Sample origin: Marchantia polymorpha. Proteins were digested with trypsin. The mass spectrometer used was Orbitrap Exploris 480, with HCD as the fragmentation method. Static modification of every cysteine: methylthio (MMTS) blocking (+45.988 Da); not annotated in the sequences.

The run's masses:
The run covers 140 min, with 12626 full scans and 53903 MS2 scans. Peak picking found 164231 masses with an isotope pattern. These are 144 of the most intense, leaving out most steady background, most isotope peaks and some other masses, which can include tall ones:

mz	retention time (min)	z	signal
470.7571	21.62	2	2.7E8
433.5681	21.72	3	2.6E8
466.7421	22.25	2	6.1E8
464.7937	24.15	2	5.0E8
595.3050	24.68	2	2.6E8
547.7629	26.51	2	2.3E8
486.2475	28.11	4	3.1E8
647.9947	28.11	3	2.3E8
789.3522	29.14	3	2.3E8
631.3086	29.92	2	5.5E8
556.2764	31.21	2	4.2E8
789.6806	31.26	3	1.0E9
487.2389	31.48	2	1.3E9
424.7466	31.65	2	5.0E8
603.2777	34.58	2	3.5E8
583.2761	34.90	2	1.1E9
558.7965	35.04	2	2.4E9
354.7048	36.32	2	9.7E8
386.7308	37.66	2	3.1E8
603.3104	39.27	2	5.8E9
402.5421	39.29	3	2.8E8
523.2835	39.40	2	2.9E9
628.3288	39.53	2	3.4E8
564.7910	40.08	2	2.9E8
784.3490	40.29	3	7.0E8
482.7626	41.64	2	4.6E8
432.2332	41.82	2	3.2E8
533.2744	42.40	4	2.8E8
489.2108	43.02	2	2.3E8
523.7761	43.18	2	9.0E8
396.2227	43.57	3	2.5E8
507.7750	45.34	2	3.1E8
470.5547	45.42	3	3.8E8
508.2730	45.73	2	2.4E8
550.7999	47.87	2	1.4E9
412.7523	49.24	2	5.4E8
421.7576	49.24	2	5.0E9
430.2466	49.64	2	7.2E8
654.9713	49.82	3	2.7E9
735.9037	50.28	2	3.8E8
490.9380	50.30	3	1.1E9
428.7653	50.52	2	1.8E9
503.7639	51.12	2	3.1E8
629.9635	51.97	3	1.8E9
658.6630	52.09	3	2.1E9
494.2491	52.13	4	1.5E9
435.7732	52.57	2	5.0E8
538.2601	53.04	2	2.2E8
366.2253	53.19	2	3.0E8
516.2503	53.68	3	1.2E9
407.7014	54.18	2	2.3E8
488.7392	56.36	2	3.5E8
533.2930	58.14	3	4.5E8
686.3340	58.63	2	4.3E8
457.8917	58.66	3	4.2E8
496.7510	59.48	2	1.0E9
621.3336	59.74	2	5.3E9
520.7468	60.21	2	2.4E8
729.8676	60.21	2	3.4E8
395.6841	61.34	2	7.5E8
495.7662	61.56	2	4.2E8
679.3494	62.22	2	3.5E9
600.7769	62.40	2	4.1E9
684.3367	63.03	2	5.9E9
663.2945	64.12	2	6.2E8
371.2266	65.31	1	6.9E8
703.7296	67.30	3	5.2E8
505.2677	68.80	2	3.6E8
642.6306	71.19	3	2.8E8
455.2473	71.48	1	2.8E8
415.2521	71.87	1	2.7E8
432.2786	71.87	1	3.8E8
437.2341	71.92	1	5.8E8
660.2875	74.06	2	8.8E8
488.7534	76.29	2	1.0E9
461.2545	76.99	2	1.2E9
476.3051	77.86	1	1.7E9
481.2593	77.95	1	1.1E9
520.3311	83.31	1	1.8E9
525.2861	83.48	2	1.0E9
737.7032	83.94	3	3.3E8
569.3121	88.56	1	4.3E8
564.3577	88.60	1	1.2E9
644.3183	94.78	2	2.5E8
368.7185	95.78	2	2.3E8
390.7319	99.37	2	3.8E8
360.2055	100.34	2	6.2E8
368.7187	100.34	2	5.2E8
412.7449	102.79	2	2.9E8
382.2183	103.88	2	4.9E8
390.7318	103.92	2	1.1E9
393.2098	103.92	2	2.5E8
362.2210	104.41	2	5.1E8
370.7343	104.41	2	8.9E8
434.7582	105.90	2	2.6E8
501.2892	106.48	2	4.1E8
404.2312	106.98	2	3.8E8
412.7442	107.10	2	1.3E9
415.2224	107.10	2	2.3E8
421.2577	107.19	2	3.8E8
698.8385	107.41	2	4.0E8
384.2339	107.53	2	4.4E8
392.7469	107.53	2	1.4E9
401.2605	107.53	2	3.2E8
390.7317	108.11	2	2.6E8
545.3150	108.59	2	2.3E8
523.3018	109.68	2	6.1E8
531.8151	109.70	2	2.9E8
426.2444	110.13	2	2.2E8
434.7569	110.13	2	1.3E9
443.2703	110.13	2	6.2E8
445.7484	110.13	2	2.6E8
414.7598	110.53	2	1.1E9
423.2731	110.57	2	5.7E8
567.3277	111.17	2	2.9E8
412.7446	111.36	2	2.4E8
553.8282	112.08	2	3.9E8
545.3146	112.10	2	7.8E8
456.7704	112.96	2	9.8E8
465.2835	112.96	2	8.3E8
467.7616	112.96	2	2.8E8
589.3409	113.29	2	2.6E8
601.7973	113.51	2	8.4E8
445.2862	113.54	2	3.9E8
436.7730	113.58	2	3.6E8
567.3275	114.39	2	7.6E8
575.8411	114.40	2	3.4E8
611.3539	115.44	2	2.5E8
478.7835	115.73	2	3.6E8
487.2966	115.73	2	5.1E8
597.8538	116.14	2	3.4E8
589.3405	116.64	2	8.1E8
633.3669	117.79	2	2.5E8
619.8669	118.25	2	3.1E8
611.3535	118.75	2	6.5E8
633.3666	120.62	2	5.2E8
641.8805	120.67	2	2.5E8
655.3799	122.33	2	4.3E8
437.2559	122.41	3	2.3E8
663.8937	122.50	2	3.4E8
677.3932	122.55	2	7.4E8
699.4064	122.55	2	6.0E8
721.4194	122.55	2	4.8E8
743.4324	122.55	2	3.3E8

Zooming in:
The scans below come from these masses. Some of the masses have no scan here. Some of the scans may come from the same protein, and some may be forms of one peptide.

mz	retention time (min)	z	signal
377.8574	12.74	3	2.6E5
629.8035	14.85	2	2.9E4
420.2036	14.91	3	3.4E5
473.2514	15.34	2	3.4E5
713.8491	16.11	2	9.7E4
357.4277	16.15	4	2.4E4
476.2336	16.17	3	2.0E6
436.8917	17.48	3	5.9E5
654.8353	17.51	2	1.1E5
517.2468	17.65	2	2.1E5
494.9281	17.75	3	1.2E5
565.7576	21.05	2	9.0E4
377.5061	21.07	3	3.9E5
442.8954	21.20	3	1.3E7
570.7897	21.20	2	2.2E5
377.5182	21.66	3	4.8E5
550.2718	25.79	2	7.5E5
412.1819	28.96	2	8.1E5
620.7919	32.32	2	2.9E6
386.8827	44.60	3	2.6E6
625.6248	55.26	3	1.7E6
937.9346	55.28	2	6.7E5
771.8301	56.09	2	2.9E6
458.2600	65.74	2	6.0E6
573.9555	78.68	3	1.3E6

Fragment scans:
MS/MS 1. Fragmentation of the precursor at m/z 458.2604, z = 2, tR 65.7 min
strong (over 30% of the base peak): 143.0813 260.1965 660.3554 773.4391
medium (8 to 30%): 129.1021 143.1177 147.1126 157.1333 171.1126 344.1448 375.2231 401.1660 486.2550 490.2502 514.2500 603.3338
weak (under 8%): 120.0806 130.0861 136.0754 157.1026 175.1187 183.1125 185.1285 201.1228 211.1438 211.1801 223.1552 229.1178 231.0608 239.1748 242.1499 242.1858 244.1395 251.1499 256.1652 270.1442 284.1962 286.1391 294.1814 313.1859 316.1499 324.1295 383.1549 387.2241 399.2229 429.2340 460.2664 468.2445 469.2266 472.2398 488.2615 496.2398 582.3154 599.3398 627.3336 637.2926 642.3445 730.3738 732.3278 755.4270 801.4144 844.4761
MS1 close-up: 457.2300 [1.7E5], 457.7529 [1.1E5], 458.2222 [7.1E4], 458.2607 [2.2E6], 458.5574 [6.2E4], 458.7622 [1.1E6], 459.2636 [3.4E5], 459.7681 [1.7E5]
Interpretation: AALGLDDIK
Confidence in the match: 0.99
Protein: CWF21 domain-containing protein (AXG93_517s1310, A0A176VLH2)
Fragment matches: 129.1021: y(1)-H2O | 130.0861: y(1)-NH3 | 143.0813: b(2) | 143.1177: internal LG-CO | 147.1126: y(1) | 157.1333: internal AL-CO | 171.1126: internal LG | 185.1285: internal AL | 201.1228: internal LD-CO | 229.1178: internal LD | 231.0608: internal DD | 242.1499: internal ALG | 242.1858: y(2)-H2O | 256.1652: b(3) | 260.1965: y(2) | 284.1962: internal LGL | 286.1391: internal GLD | 313.1859: b(4) | 344.1448: internal LDD | 375.2231: y(3) | 387.2241: y(7)²⁺ | 399.2229: internal LGLD | 401.1660: internal GLDD | 472.2398: y(4)-H2O | 490.2502: y(4) | 603.3338: y(5) | 642.3445: y(6)-H2O | 660.3554: y(6) | 755.4270: y(7)-H2O | 773.4391: y(7) | 844.4761: y(8)

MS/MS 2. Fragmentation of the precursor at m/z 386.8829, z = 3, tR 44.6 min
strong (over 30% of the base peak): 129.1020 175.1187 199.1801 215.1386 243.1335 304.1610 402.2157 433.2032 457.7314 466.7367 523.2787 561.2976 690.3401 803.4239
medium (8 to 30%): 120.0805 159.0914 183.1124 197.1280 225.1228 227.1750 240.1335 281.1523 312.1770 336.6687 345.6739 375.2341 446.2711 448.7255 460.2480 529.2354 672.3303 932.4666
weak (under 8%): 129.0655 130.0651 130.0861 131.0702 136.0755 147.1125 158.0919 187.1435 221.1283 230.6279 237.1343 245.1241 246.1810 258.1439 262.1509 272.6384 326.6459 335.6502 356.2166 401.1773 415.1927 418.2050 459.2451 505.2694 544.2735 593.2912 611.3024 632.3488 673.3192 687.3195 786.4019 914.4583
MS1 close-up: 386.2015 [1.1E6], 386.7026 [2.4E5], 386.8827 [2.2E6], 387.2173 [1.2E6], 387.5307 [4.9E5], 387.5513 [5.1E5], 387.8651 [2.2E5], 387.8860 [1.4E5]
Interpretation: LLELEKEER
Confidence in the match: 0.99
Protein: CWF21 domain-containing protein (AXG93_517s1310, A0A176VLH2)
Fragment matches: 158.0919: y(1)-NH3 | 175.1187: y(1) | 199.1801: a(2) | 215.1386: internal LE-CO | 225.1228: internal LE-H2O | 227.1750: b(2) | 240.1335: internal EK-H2O | 243.1335: internal LE | 258.1439: internal EK | 272.6384: y(4)-NH3²⁺ | 281.1523: y(4)²⁺ | 304.1610: y(2) | 336.6687: y(5)-H2O²⁺ | 345.6739: y(5)²⁺ | 356.2166: b(3) | 402.2157: y(6)²⁺ | 415.1927: y(3)-H2O | 433.2032: y(3) | 457.7314: y(7)-H2O²⁺ | 466.7367: y(7)²⁺ | 523.2787: y(8)²⁺ | 544.2735: y(4)-NH3 | 561.2976: y(4) | 672.3303: y(5)-H2O | 673.3192: y(5)-NH3 | 690.3401: y(5) | 786.4019: y(6)-NH3 | 803.4239: y(6) | 914.4583: y(7)-H2O | 932.4666: y(7)

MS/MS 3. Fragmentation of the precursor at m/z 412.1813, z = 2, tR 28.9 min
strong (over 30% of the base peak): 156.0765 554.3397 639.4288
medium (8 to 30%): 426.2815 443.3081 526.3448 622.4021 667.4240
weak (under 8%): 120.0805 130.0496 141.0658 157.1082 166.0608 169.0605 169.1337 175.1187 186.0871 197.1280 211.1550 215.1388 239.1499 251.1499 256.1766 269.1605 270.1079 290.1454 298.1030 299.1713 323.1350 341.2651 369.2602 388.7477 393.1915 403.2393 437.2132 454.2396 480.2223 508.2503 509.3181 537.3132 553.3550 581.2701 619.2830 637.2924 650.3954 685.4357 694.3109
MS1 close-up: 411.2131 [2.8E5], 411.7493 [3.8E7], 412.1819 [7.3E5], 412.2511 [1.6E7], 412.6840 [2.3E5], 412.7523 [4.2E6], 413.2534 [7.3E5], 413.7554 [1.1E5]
Interpretation: EGEAFDR
Confidence in the match: 0.90
Protein: CWF21 domain-containing protein (AXG93_517s1310, A0A176VLH2)
Fragment matches: 120.0805: imm F | 157.1082: y(1)-H2O | 169.0605: b(2)-H2O | 175.1187: y(1) | 290.1454: y(2) | 298.1030: b(3)-H2O | 437.2132: y(3) | 508.2503: y(4) | 619.2830: y(5)-H2O | 637.2924: y(5) | 694.3109: y(6)

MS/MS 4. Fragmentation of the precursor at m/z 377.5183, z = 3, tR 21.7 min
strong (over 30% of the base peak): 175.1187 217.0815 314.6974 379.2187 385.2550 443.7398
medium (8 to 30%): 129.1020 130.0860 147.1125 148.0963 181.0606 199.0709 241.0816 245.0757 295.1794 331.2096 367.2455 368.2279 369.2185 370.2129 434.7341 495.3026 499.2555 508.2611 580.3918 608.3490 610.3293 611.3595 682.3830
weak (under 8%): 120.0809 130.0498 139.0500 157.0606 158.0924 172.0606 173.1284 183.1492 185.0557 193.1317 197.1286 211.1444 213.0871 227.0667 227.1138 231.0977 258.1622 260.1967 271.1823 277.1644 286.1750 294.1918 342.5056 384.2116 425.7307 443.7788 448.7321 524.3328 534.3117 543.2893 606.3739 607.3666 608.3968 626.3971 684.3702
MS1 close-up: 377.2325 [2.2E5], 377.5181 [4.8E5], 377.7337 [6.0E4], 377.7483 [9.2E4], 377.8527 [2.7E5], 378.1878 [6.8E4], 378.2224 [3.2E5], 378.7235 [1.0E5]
Interpretation: DEEESRPLR
Confidence in the match: 0.99
Protein: CWF21 domain-containing protein (AXG93_517s1310, A0A176VLH2)
Fragment matches: 158.0924: y(1)-NH3 | 175.1187: y(1) | 183.1492: internal PL-CO | 193.1317: y(3)²⁺ | 211.1444: internal PL | 217.0815: a(2) | 227.0667: b(2)-H2O | 245.0757: b(2) | 271.1823: y(4)²⁺ | 314.6974: y(5)²⁺ | 367.2455: y(3)-H2O | 368.2279: y(3)-NH3 | 370.2129: y(6)-H2O²⁺ | 379.2187: y(6)²⁺ | 385.2550: y(3) | 434.7341: y(7)-H2O²⁺ | 443.7398: y(7)²⁺ | 499.2555: y(8)-H2O²⁺ | 508.2611: y(8)²⁺ | 524.3328: y(4)-NH3 | 611.3595: y(5)-NH3

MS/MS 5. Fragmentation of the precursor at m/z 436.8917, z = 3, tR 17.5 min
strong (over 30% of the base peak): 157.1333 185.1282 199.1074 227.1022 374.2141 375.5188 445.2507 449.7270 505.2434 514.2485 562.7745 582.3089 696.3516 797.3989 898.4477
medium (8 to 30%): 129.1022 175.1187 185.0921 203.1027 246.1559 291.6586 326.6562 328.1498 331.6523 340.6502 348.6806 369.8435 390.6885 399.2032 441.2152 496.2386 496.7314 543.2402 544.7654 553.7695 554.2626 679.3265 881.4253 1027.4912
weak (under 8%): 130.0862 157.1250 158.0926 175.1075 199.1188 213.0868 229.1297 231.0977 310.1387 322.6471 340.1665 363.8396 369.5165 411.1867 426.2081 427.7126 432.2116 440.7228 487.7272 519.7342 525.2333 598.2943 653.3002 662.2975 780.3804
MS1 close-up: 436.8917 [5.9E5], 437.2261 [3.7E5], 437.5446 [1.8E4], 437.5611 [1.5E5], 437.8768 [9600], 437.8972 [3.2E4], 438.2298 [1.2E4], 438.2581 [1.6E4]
Interpretation: LAPETTNHAQAR
Confidence in the match: 0.99
Protein: Enoyl reductase (ER) domain-containing protein (AXG93_4875s1150, A0A176WQ20)
Fragment matches: 157.1333: a(2) | 158.0926: y(1)-NH3 | 175.1075: internal TT-CO | 175.1187: y(1) | 185.0921: internal TT-H2O | 185.1282: b(2) | 199.1074: internal PE-CO | 203.1027: internal TT | 213.0868: internal ET-H2O | 227.1022: internal PE | 229.1297: y(2)-NH3 | 231.0977: internal ET | 246.1559: y(2) | 291.6586: y(5)²⁺ | 310.1387: internal PET-H2O | 328.1498: internal PET | 340.1665: y(6)-NH3²⁺ | 348.6806: y(6)²⁺ | 374.2141: y(3) | 375.5188: y(10)³⁺ | 390.6885: y(7)-NH3²⁺ | 399.2032: y(7)²⁺ | 440.7228: y(8)-H2O²⁺ | 441.2152: y(8)-NH3²⁺ | 445.2507: y(4) | 449.7270: y(8)²⁺ | 505.2434: y(9)-H2O²⁺ | 514.2485: y(9)²⁺ | 543.2402: internal PETTN | 553.7695: y(10)-H2O²⁺ | 554.2626: y(10)-NH3²⁺ | 562.7745: y(10)²⁺ | 582.3089: y(5) | 598.2943: y(11)²⁺ | 679.3265: y(6)-NH3 | 696.3516: y(6) | 780.3804: y(7)-NH3 | 797.3989: y(7) | 881.4253: y(8)-NH3 | 898.4477: y(8) | 1027.4912: y(9)

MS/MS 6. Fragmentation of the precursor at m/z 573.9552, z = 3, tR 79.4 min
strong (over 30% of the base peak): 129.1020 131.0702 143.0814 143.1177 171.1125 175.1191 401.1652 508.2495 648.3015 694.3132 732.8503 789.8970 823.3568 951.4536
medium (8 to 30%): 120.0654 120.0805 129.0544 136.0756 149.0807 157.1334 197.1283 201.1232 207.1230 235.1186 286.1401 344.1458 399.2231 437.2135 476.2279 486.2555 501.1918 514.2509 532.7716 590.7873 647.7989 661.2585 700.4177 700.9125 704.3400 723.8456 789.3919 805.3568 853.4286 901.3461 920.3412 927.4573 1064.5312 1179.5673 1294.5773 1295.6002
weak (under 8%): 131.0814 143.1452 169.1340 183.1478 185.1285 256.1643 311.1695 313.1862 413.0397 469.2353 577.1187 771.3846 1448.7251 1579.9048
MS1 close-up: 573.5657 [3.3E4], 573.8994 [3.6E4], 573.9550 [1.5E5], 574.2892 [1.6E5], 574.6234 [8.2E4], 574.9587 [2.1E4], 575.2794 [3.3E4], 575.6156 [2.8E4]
Against scan 1, this peptide measures about 804.34 Da heavier. Shared peaks include scan 1's b(2), b(3) and b(4). Shifted by that mass, divided by the ion's charge: scan 1's y(1) to 951.4536 (y(8) here), y(2) to 1064.5312 (y(9) here), y(3) to 1179.5673 (y(10) here), y(4) to 1294.5773 (y(11) here), y(7)²⁺ to 789.3919 (y(14)²⁺ here).
Interpretation: AALGLDDIKEGEAFDR
Confidence in the match: 0.99
Protein: CWF21 domain-containing protein (AXG93_517s1310, A0A176VLH2)
Fragment matches: 120.0805: imm F | 143.0814: b(2) | 143.1177: internal LG-CO | 157.1334: internal AL-CO | 171.1125: internal LG | 175.1191: y(1) | 185.1285: internal AL | 256.1643: b(3) | 286.1401: internal GLD | 313.1862: b(4) | 344.1458: internal LDD | 399.2231: internal LGLD | 401.1652: internal GLDD | 437.2135: y(3) | 476.2279: y(8)²⁺ | 486.2555: internal DIKE | 508.2495: y(4) | 532.7716: y(9)²⁺ | 647.7989: y(11)²⁺ | 648.3015: y(11)²⁺ isotope | 694.3132: y(6) | 704.3400: y(12)²⁺ | 723.8456: y(13)-H2O²⁺ | 732.8503: y(13)²⁺ | 789.3919: y(14)²⁺ | 789.8970: y(14)²⁺ isotope | 823.3568: y(7) | 951.4536: y(8) | 1064.5312: y(9) | 1179.5673: y(10) | 1294.5773: y(11)

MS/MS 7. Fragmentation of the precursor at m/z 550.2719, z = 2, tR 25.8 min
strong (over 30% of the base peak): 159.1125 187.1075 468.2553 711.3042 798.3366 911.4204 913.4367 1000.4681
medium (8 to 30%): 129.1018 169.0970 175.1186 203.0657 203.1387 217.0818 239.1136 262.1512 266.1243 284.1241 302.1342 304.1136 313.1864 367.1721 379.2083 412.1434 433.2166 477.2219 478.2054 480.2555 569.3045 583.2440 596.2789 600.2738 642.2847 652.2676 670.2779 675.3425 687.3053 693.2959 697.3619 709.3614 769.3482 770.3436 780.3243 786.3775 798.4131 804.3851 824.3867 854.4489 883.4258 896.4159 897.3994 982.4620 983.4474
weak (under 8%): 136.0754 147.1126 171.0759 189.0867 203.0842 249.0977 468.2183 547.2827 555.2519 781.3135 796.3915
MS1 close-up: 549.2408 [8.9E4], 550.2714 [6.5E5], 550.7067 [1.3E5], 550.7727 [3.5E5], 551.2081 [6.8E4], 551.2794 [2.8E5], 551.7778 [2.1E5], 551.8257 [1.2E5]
Interpretation: VSDTQTHQIA
Confidence in the match: 0.99
Protein: CWF21 domain-containing protein (AXG93_517s1310, A0A176VLH2)
Fragment matches: 159.1125: a(2) | 169.0970: b(2)-H2O | 187.1075: b(2) | 203.1387: y(2) | 284.1241: b(3)-H2O | 302.1342: b(3) | 304.1136: internal SDT | 313.1864: y(3)-H2O | 367.1721: internal QTH | 379.2083: internal HQI | 468.2183: internal TQTH | 468.2553: y(4) | 480.2555: internal THQI | 569.3045: y(5) | 697.3619: y(6) | 769.3482: b(7) | 798.4131: y(7) | 896.4159: y(8)-NH3 | 897.3994: b(8) | 913.4367: y(8) | 982.4620: y(9)-H2O | 983.4474: y(9)-NH3 | 1000.4681: y(9)

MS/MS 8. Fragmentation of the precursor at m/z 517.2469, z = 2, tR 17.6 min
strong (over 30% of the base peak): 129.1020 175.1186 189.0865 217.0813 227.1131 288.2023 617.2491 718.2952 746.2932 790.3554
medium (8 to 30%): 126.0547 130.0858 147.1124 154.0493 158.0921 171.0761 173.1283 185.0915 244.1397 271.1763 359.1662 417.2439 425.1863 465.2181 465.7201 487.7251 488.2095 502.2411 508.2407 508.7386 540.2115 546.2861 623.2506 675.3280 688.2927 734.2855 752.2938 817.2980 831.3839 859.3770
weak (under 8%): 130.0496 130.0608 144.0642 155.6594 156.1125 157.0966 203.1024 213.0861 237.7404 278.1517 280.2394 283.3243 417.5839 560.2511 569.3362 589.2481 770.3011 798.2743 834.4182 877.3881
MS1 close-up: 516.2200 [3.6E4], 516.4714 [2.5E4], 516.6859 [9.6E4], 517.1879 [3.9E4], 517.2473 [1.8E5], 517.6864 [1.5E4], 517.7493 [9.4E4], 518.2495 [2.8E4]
Interpretation: SRDEEELR
Confidence in the match: 0.99
Protein: CWF21 domain-containing protein (AXG93_517s1310, A0A176VLH2)
Fragment matches: 158.0921: y(1)-NH3 | 175.1186: y(1) | 227.1131: b(2)-NH3 | 244.1397: b(2) | 271.1763: y(2)-NH3 | 288.2023: y(2) | 359.1662: b(3) | 417.2439: y(3) | 465.2181: y(7)-NH3²⁺ | 465.7201: y(7)-NH3²⁺ isotope | 488.2095: b(4) | 508.2407: precursor-H2O²⁺ | 508.7386: precursor-NH3²⁺ | 546.2861: y(4) | 617.2491: b(5) | 675.3280: y(5) | 718.2952: a(6) | 746.2932: b(6) | 790.3554: y(6) | 831.3839: a(7) | 859.3770: b(7)

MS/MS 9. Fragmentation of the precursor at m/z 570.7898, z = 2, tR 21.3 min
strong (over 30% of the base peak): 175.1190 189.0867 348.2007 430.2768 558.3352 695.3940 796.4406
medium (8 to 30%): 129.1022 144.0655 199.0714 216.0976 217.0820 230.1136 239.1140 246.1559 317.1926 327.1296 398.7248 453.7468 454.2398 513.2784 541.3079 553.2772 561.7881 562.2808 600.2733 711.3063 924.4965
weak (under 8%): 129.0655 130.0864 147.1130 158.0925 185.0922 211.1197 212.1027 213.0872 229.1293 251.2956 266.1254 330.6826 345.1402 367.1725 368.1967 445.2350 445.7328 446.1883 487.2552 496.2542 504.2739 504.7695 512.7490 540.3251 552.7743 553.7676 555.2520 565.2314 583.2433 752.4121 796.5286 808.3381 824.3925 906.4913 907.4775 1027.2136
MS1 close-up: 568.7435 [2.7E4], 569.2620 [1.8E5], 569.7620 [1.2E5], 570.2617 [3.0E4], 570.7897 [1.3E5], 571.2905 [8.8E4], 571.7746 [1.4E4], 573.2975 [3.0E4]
Interpretation: DTQTHQIAAR
Confidence in the match: 0.99
Protein: CWF21 domain-containing protein (AXG93_517s1310, A0A176VLH2)
Fragment matches: 158.0925: y(1)-NH3 | 175.1190: y(1) | 189.0867: a(2) | 199.0714: b(2)-H2O | 211.1197: internal TH-CO | 212.1027: internal TQ-H2O | 217.0820: b(2) | 229.1293: y(2)-NH3 | 230.1136: internal TQ | 239.1140: internal TH | 246.1559: y(2) | 266.1254: internal HQ | 317.1926: y(3) | 327.1296: b(3)-H2O | 345.1402: b(3) | 348.2007: y(6)²⁺ | 367.1725: internal QTH | 398.7248: y(7)²⁺ | 430.2768: y(4) | 446.1883: b(4) | 453.7468: y(8)-H2O²⁺ | 454.2398: y(8)-NH3²⁺ | 504.2739: y(9)-H2O²⁺ | 504.7695: y(9)-NH3²⁺ | 513.2784: y(9)²⁺ | 541.3079: y(5)-NH3 | 555.2520: a(5) | 558.3352: y(5) | 561.7881: precursor-H2O²⁺ | 562.2808: precursor-NH3²⁺ | 565.2314: b(5)-H2O | 583.2433: b(5) | 695.3940: y(6) | 711.3063: b(6) | 796.4406: y(7) | 824.3925: b(7) | 906.4913: y(8)-H2O | 907.4775: y(8)-NH3 | 924.4965: y(8)

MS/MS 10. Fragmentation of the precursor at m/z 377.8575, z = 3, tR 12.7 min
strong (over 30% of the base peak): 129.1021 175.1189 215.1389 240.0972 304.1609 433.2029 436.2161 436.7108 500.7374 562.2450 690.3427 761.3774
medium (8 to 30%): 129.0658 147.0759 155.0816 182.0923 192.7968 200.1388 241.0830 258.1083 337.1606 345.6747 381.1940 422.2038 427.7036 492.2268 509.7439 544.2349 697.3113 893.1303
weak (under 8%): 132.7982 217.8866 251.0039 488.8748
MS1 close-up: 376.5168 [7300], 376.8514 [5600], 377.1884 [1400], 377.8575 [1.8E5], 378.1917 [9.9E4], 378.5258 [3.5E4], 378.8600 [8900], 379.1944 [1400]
Interpretation: LEQAKEEER
Confidence in the match: 0.99
Protein: CWF21 domain-containing protein (AXG93_517s1310, A0A176VLH2)
Fragment matches: 175.1189: y(1) | 200.1388: internal AK | 215.1389: a(2) | 240.0972: internal EQ-H2O | 258.1083: internal EQ | 304.1609: y(2) | 337.1606: y(5)-NH3²⁺ | 345.6747: y(5)²⁺ | 381.1940: y(6)²⁺ | 433.2029: y(3) | 436.2161: y(7)-H2O²⁺ | 436.7108: y(7)-NH3²⁺ | 500.7374: y(8)-H2O²⁺ | 509.7439: y(8)²⁺ | 544.2349: y(4)-H2O | 562.2450: y(4) | 690.3427: y(5) | 761.3774: y(6)

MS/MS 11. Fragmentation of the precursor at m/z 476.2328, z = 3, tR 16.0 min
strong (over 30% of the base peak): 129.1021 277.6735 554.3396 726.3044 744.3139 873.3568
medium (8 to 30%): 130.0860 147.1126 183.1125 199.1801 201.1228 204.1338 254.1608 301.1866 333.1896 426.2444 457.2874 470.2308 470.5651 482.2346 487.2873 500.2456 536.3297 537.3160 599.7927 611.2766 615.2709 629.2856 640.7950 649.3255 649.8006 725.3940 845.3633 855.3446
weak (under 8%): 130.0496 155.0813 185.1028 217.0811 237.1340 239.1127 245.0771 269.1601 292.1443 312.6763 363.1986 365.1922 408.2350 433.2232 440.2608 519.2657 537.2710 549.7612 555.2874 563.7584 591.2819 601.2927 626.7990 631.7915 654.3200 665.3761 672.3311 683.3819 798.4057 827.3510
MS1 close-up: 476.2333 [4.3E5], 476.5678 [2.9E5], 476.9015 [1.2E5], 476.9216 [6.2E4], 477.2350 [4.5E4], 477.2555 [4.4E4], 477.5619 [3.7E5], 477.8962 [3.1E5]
Interpretation: EVRDEDEPRPGK
Confidence in the match: 0.99
Protein: CWF21 domain-containing protein (AXG93_517s1310, A0A176VLH2)
Fragment matches: 129.1021: y(1)-H2O | 130.0860: y(1)-NH3 | 147.1126: y(1) | 155.0813: internal PG | 201.1228: a(2) | 204.1338: y(2) | 217.0811: internal DE-CO | 245.0771: internal DE | 254.1608: internal PR | 269.1601: y(5)-NH3²⁺ | 277.6735: y(5)²⁺ | 301.1866: y(3) | 333.1896: y(6)-H2O²⁺ | 408.2350: internal PRPG | 433.2232: y(11)³⁺ | 440.2608: y(4)-NH3 | 457.2874: y(4) | 470.2308: precursor-H2O³⁺ | 470.5651: precursor-H2O³⁺ isotope | 482.2346: b(4)-H2O | 500.2456: b(4) | 537.3160: y(5)-NH3 | 554.3396: y(5) | 563.7584: b(9)²⁺ | 591.2819: y(10)-NH3²⁺ | 599.7927: y(10)²⁺ | 601.2927: a(5) | 611.2766: b(5)-H2O | 629.2856: b(5) | 631.7915: b(11)-H2O²⁺ | 640.7950: b(11)²⁺ | 649.3255: y(11)²⁺ | 665.3761: y(6)-H2O | 683.3819: y(6) | 726.3044: b(6)-H2O | 744.3139: b(6) | 798.4057: y(7) | 845.3633: a(7) | 855.3446: b(7)-H2O | 873.3568: b(7)

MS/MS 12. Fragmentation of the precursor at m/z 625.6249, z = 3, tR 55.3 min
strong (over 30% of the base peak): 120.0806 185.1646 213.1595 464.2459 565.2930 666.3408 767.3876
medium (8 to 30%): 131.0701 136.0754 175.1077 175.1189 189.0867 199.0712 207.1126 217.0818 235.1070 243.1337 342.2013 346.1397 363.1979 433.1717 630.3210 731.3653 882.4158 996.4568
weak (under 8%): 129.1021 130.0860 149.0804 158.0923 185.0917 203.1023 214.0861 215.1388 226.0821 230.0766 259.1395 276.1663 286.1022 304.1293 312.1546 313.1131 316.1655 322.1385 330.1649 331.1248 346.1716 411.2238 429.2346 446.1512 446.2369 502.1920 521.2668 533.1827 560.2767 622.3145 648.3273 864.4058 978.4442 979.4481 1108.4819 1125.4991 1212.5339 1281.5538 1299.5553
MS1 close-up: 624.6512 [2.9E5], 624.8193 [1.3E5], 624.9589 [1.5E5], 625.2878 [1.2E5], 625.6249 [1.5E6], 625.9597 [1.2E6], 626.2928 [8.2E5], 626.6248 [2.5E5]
Interpretation: VLESFSSENDTTTTSTR
Confidence in the match: 0.99
Protein: CWF21 domain-containing protein (AXG93_517s1310, A0A176VLH2)
Fragment matches: 120.0806: imm F | 158.0923: y(1)-NH3 | 175.1077: internal TT-CO | 175.1189: y(1) | 185.0917: internal TT-H2O | 185.1646: a(2) | 189.0867: internal TS | 199.0712: internal ES-H2O | 203.1023: internal TT | 207.1126: internal SF-CO | 213.1595: b(2) | 215.1388: internal LE-CO | 217.0818: internal ES | 230.0766: internal ND | 235.1070: internal SF | 243.1337: internal LE | 259.1395: y(2)-NH3 | 276.1663: y(2) | 304.1293: internal SFS-H2O | 312.1546: internal LES-H2O | 313.1131: internal SEN-H2O | 322.1385: internal SFS | 330.1649: internal LES | 331.1248: internal SEN | 342.2013: b(3) | 346.1716: y(3)-NH3 | 363.1979: y(3) | 411.2238: b(4)-H2O | 429.2346: b(4) | 446.1512: internal SEND | 446.2369: y(4)-H2O | 464.2459: y(4) | 565.2930: y(5) | 648.3273: y(6)-H2O | 666.3408: y(6) | 767.3876: y(7) | 864.4058: y(8)-H2O | 882.4158: y(8) | 978.4442: y(9)-H2O | 979.4481: y(9)-H2O isotope | 996.4568: y(9) | 1108.4819: b(10) | 1125.4991: y(10) | 1212.5339: y(11) | 1281.5538: y(12)-H2O | 1299.5553: y(12)

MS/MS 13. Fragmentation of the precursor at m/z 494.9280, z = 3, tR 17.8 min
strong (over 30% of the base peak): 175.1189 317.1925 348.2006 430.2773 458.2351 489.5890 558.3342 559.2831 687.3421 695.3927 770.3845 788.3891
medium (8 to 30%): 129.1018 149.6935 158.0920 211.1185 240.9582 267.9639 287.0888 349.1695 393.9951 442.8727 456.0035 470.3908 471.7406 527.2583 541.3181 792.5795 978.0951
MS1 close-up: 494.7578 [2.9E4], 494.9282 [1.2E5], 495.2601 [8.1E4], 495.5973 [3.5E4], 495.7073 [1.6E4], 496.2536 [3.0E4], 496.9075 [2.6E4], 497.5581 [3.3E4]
Relative to scan 9, this peptide measures about 342.20 Da heavier. Recurring here: scan 9's y(1), y(3), y(4), y(5), y(6) and y(6)²⁺. Moved by the same mass: scan 9's b(2) to 559.2831 (b(5) here), b(3) to 687.3421 (b(6) here), b(4) to 788.3891 (b(7) here).
Interpretation: RVSDTQTHQIAAR
Confidence in the match: 0.99
Protein: CWF21 domain-containing protein (AXG93_517s1310, A0A176VLH2)
Fragment matches: 158.0920: y(1)-NH3 | 175.1189: y(1) | 317.1925: y(3) | 348.2006: y(6)²⁺ | 430.2773: y(4) | 458.2351: b(4) | 527.2583: b(9)²⁺ | 558.3342: y(5) | 559.2831: b(5) | 687.3421: b(6) | 695.3927: y(6) | 770.3845: b(7)-H2O | 788.3891: b(7)

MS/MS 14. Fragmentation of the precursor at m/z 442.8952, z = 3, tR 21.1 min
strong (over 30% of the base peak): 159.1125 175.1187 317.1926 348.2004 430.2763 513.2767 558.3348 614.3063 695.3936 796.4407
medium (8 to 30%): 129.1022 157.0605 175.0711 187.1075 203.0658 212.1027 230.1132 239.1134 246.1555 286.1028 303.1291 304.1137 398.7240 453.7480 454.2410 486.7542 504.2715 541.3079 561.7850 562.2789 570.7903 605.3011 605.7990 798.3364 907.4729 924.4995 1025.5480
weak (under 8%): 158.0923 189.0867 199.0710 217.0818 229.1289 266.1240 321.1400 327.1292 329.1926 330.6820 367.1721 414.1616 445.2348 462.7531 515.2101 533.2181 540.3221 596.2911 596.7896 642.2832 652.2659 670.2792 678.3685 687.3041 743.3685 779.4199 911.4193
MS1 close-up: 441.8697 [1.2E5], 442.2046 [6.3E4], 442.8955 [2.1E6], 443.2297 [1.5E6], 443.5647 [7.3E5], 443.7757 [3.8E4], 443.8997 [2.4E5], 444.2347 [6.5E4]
Compared with scan 13, this peptide measures about 156.10 Da lighter. The peaks in common include scan 13's y(1), y(3), y(4), y(5), y(6) and y(6)²⁺.
Interpretation: VSDTQTHQIAAR
Confidence in the match: 0.99
Protein: CWF21 domain-containing protein (AXG93_517s1310, A0A176VLH2)
Fragment matches: 158.0923: y(1)-NH3 | 159.1125: a(2) | 175.0711: internal SD-CO | 175.1187: y(1) | 187.1075: b(2) | 189.0867: internal DT-CO | 199.0710: internal DT-H2O | 203.0658: internal SD | 212.1027: internal TQ-H2O | 217.0818: internal DT | 229.1289: y(2)-NH3 | 230.1132: internal TQ | 239.1134: internal TH | 246.1555: y(2) | 266.1240: internal HQ | 286.1028: internal SDT-H2O | 304.1137: internal SDT | 317.1926: y(3) | 348.2004: y(6)²⁺ | 367.1721: internal QTH | 398.7240: y(7)²⁺ | 430.2763: y(4) | 453.7480: y(8)-H2O²⁺ | 454.2410: y(8)-NH3²⁺ | 462.7531: y(8)²⁺ | 504.2715: y(9)-H2O²⁺ | 513.2767: y(9)²⁺ | 541.3079: y(5)-NH3 | 558.3348: y(5) | 561.7850: y(10)-H2O²⁺ | 562.2789: y(10)-NH3²⁺ | 570.7903: y(10)²⁺ | 605.3011: y(11)-H2O²⁺ | 605.7990: y(11)-NH3²⁺ | 614.3063: y(11)²⁺ | 678.3685: y(6)-NH3 | 695.3936: y(6) | 779.4199: y(7)-NH3 | 796.4407: y(7) | 907.4729: y(8)-NH3 | 924.4995: y(8) | 1025.5480: y(9)

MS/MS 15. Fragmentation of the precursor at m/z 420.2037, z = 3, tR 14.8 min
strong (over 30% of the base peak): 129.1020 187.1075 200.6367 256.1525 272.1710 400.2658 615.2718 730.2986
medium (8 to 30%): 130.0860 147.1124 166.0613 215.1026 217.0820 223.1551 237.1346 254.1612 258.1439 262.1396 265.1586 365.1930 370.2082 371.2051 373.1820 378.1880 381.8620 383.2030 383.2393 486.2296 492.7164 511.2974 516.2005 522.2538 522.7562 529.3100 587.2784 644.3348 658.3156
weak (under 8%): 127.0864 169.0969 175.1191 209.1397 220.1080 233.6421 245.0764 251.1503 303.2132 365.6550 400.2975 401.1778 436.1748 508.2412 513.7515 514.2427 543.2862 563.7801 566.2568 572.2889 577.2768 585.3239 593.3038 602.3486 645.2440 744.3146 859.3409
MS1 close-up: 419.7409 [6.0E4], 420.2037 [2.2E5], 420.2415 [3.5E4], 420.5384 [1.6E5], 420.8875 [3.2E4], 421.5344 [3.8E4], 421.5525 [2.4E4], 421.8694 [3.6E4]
Interpretation: DVRDEDEPRK
Confidence in the match: 0.99
Protein: CWF21 domain-containing protein (AXG93_517s1310, A0A176VLH2)
Fragment matches: 129.1020: y(1)-H2O | 130.0860: y(1)-NH3 | 147.1124: y(1) | 187.1075: a(2) | 200.6367: y(3)²⁺ | 215.1026: b(2) | 217.0820: internal DE-CO | 245.0764: internal DE | 254.1612: internal PR | 256.1525: y(4)-H2O²⁺ | 265.1586: y(4)²⁺ | 303.2132: y(2) | 365.1930: internal EPR-H2O | 365.6550: b(6)²⁺ | 371.2051: b(3) | 378.1880: y(6)-H2O²⁺ | 381.8620: y(9)³⁺ | 383.2030: internal EPR | 383.2393: y(3)-NH3 | 400.2658: y(3) | 401.1778: internal RDE | 486.2296: b(4) | 511.2974: y(4)-H2O | 513.7515: y(8)-H2O²⁺ | 514.2427: y(8)-NH3²⁺ | 516.2005: internal RDED | 522.7562: y(8)²⁺ | 529.3100: y(4) | 563.7801: y(9)-NH3²⁺ | 572.2889: y(9)²⁺ | 587.2784: a(5) | 615.2718: b(5) | 644.3348: y(5) | 730.2986: b(6) | 859.3409: b(7)

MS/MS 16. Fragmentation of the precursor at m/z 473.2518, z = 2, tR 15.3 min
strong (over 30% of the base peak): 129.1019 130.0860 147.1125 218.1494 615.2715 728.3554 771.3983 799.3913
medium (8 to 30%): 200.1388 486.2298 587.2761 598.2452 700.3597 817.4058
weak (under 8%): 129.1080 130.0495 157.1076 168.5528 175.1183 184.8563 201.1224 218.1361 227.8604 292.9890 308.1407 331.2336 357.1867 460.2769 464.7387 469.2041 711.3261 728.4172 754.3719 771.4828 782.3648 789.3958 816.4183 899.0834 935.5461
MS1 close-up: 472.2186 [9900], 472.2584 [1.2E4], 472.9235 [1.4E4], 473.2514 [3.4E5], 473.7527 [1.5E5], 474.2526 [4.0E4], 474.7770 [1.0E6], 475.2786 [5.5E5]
Interpretation: REAEELAK
Confidence in the match: 0.99
Protein: CWF21 domain-containing protein (AXG93_517s1310, A0A176VLH2)
Fragment matches: 129.1019: y(1)-H2O | 130.0860: y(1)-NH3 | 147.1125: y(1) | 200.1388: y(2)-H2O | 201.1224: y(2)-NH3 | 218.1494: y(2) | 308.1407: b(5)²⁺ | 331.2336: y(3) | 357.1867: b(3) | 460.2769: y(4) | 464.7387: precursor-NH3²⁺ | 469.2041: b(4)-NH3 | 486.2298: b(4) | 587.2761: a(5) | 598.2452: b(5)-NH3 | 615.2715: b(5) | 700.3597: a(6) | 711.3261: b(6)-NH3 | 728.3554: b(6) | 771.3983: a(7) | 782.3648: b(7)-NH3 | 789.3958: y(7) | 799.3913: b(7)

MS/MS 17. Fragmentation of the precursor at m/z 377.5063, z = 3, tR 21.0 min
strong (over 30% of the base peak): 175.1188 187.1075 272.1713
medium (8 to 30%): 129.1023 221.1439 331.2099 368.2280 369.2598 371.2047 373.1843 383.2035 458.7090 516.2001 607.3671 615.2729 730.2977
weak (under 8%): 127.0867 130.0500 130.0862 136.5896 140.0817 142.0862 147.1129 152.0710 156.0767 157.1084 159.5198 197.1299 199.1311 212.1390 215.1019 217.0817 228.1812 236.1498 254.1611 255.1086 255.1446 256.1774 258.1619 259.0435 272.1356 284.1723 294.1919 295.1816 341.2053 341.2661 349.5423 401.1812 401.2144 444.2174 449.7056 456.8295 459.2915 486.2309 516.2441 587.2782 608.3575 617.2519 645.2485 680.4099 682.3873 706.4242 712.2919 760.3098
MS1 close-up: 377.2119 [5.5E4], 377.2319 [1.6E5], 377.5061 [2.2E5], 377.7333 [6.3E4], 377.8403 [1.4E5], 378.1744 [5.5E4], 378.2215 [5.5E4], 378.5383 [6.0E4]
Compared with scan 15, the neutral mass is about 128.09 Da lighter. The peaks in common include that scan's b(2), b(3), b(4), b(5) and b(6). Shifted by that mass, divided by the ion's charge: scan 15's y(2) to 175.1188 (y(1) here), y(3) to 272.1713 (y(2) here), y(3)²⁺ to 136.5896 (y(2)²⁺ here), y(4) to 401.2144 (y(3) here), y(5) to 516.2441 (y(4) here).
Interpretation: DVRDEDEPR
Confidence in the match: 0.99
Protein: CWF21 domain-containing protein (AXG93_517s1310, A0A176VLH2)
Fragment matches: 136.5896: y(2)²⁺ | 157.1084: y(1)-H2O | 175.1188: y(1) | 187.1075: a(2) | 215.1019: b(2) | 228.1812: internal VR-CO | 254.1611: y(2)-H2O | 255.1446: y(2)-NH3 | 256.1774: internal VR | 272.1356: internal RD | 272.1713: y(2) | 371.2047: b(3) | 383.2035: y(3)-H2O | 401.2144: y(3) | 449.7056: y(7)-H2O²⁺ | 458.7090: y(7)²⁺ | 486.2309: b(4) | 516.2441: y(4) | 587.2782: a(5) | 615.2729: b(5) | 712.2919: b(6)-H2O | 730.2977: b(6) | 760.3098: y(6)

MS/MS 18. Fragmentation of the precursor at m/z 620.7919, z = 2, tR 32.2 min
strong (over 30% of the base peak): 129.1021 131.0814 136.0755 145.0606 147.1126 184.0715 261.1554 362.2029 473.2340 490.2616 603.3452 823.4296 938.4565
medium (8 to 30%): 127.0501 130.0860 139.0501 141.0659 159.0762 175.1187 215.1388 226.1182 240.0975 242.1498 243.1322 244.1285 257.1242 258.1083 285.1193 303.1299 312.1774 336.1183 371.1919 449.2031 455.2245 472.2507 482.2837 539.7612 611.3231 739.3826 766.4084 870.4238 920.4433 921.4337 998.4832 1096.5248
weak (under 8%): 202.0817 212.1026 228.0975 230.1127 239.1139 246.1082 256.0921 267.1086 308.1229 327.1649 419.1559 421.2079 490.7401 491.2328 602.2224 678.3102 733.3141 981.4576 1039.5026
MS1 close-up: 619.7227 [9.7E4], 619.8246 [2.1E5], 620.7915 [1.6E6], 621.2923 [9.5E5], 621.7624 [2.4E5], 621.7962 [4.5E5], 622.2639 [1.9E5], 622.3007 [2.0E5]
Interpretation: GSGTN[Deamidated]GYIQTNK
Confidence in the match: 0.99
Protein: CWF21 domain-containing protein (AXG93_517s1310, A0A176VLH2)
Fragment matches: 127.0501: b(2)-H2O | 129.1021: y(1)-H2O | 130.0860: y(1)-NH3 | 131.0814: internal GT-CO | 136.0755: imm Y | 141.0659: internal GT-H2O | 145.0606: b(2) | 147.1126: y(1) | 159.0762: internal GT | 184.0715: b(3)-H2O | 202.0817: b(3) | 212.1026: internal QT-H2O | 228.0975: internal SGT-H2O | 230.1127: internal QT | 242.1498: internal IQ | 244.1285: y(2)-NH3 | 246.1082: internal SGT | 261.1554: y(2) | 285.1193: b(4)-H2O | 303.1299: b(4) | 336.1183: internal N[Deamidated]GY | 362.2029: y(3) | 449.2031: internal N[Deamidated]GYI | 472.2507: y(4)-H2O | 473.2340: y(4)-NH3 | 490.2616: y(4) | 539.7612: y(10)-H2O²⁺ | 603.3452: y(5) | 733.3141: b(8)-H2O | 766.4084: y(6) | 823.4296: y(7) | 920.4433: y(8)-H2O | 921.4337: y(8)-NH3 | 938.4565: y(8) | 1039.5026: y(9) | 1096.5248: y(10)

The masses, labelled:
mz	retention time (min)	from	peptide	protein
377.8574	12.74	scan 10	LEQAKEEER	CWF21 domain-containing protein (A0A176VLH2)
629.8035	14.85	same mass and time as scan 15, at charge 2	DVRDEDEPRK	CWF21 domain-containing protein (A0A176VLH2)
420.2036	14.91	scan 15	DVRDEDEPRK	CWF21 domain-containing protein (A0A176VLH2)
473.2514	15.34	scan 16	REAEELAK	CWF21 domain-containing protein (A0A176VLH2)
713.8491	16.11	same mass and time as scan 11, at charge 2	EVRDEDEPRPGK	CWF21 domain-containing protein (A0A176VLH2)
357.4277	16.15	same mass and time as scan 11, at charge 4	EVRDEDEPRPGK	CWF21 domain-containing protein (A0A176VLH2)
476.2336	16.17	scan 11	EVRDEDEPRPGK	CWF21 domain-containing protein (A0A176VLH2)
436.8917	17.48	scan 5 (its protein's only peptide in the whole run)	LAPETTNHAQAR	Enoyl reductase (ER) domain-containing protein (A0A176WQ20) (rests on one peptide)
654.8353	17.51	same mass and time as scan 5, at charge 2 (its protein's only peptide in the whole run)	LAPETTNHAQAR	Enoyl reductase (ER) domain-containing protein (A0A176WQ20) (rests on one peptide)
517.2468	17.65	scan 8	SRDEEELR	CWF21 domain-containing protein (A0A176VLH2)
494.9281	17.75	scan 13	RVSDTQTHQIAAR	CWF21 domain-containing protein (A0A176VLH2)
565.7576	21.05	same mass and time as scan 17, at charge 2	DVRDEDEPR	CWF21 domain-containing protein (A0A176VLH2)
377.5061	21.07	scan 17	DVRDEDEPR	CWF21 domain-containing protein (A0A176VLH2)
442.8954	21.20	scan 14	VSDTQTHQIAAR	CWF21 domain-containing protein (A0A176VLH2)
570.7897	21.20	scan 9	DTQTHQIAAR	CWF21 domain-containing protein (A0A176VLH2)
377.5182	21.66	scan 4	DEEESRPLR	CWF21 domain-containing protein (A0A176VLH2)
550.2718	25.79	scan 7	VSDTQTHQIA	CWF21 domain-containing protein (A0A176VLH2)
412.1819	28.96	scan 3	EGEAFDR	CWF21 domain-containing protein (A0A176VLH2)
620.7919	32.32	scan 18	GSGTN[Deamidated]GYIQTNK	CWF21 domain-containing protein (A0A176VLH2)
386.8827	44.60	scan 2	LLELEKEER	CWF21 domain-containing protein (A0A176VLH2)
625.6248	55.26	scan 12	VLESFSSENDTTTTSTR	CWF21 domain-containing protein (A0A176VLH2)
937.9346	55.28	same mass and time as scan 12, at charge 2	VLESFSSENDTTTTSTR	CWF21 domain-containing protein (A0A176VLH2)
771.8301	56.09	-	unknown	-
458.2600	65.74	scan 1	AALGLDDIK	CWF21 domain-containing protein (A0A176VLH2)
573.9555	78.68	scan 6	AALGLDDIKEGEAFDR	CWF21 domain-containing protein (A0A176VLH2)

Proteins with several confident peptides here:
- Scans 1, 2, 3, 4, 6, 7, 8, 9, 10, 11, 12, 13, 14, 15, 16, 17 and 18: 17 peptides of CWF21 domain-containing protein (AXG93_517s1310, A0A176VLH2). These scans cover residues 12-23, 95-123, 133-148, 173-181, 206-213, 238-246, 304-311, 319-328, 356-364 and 369-380 of its 398 residues.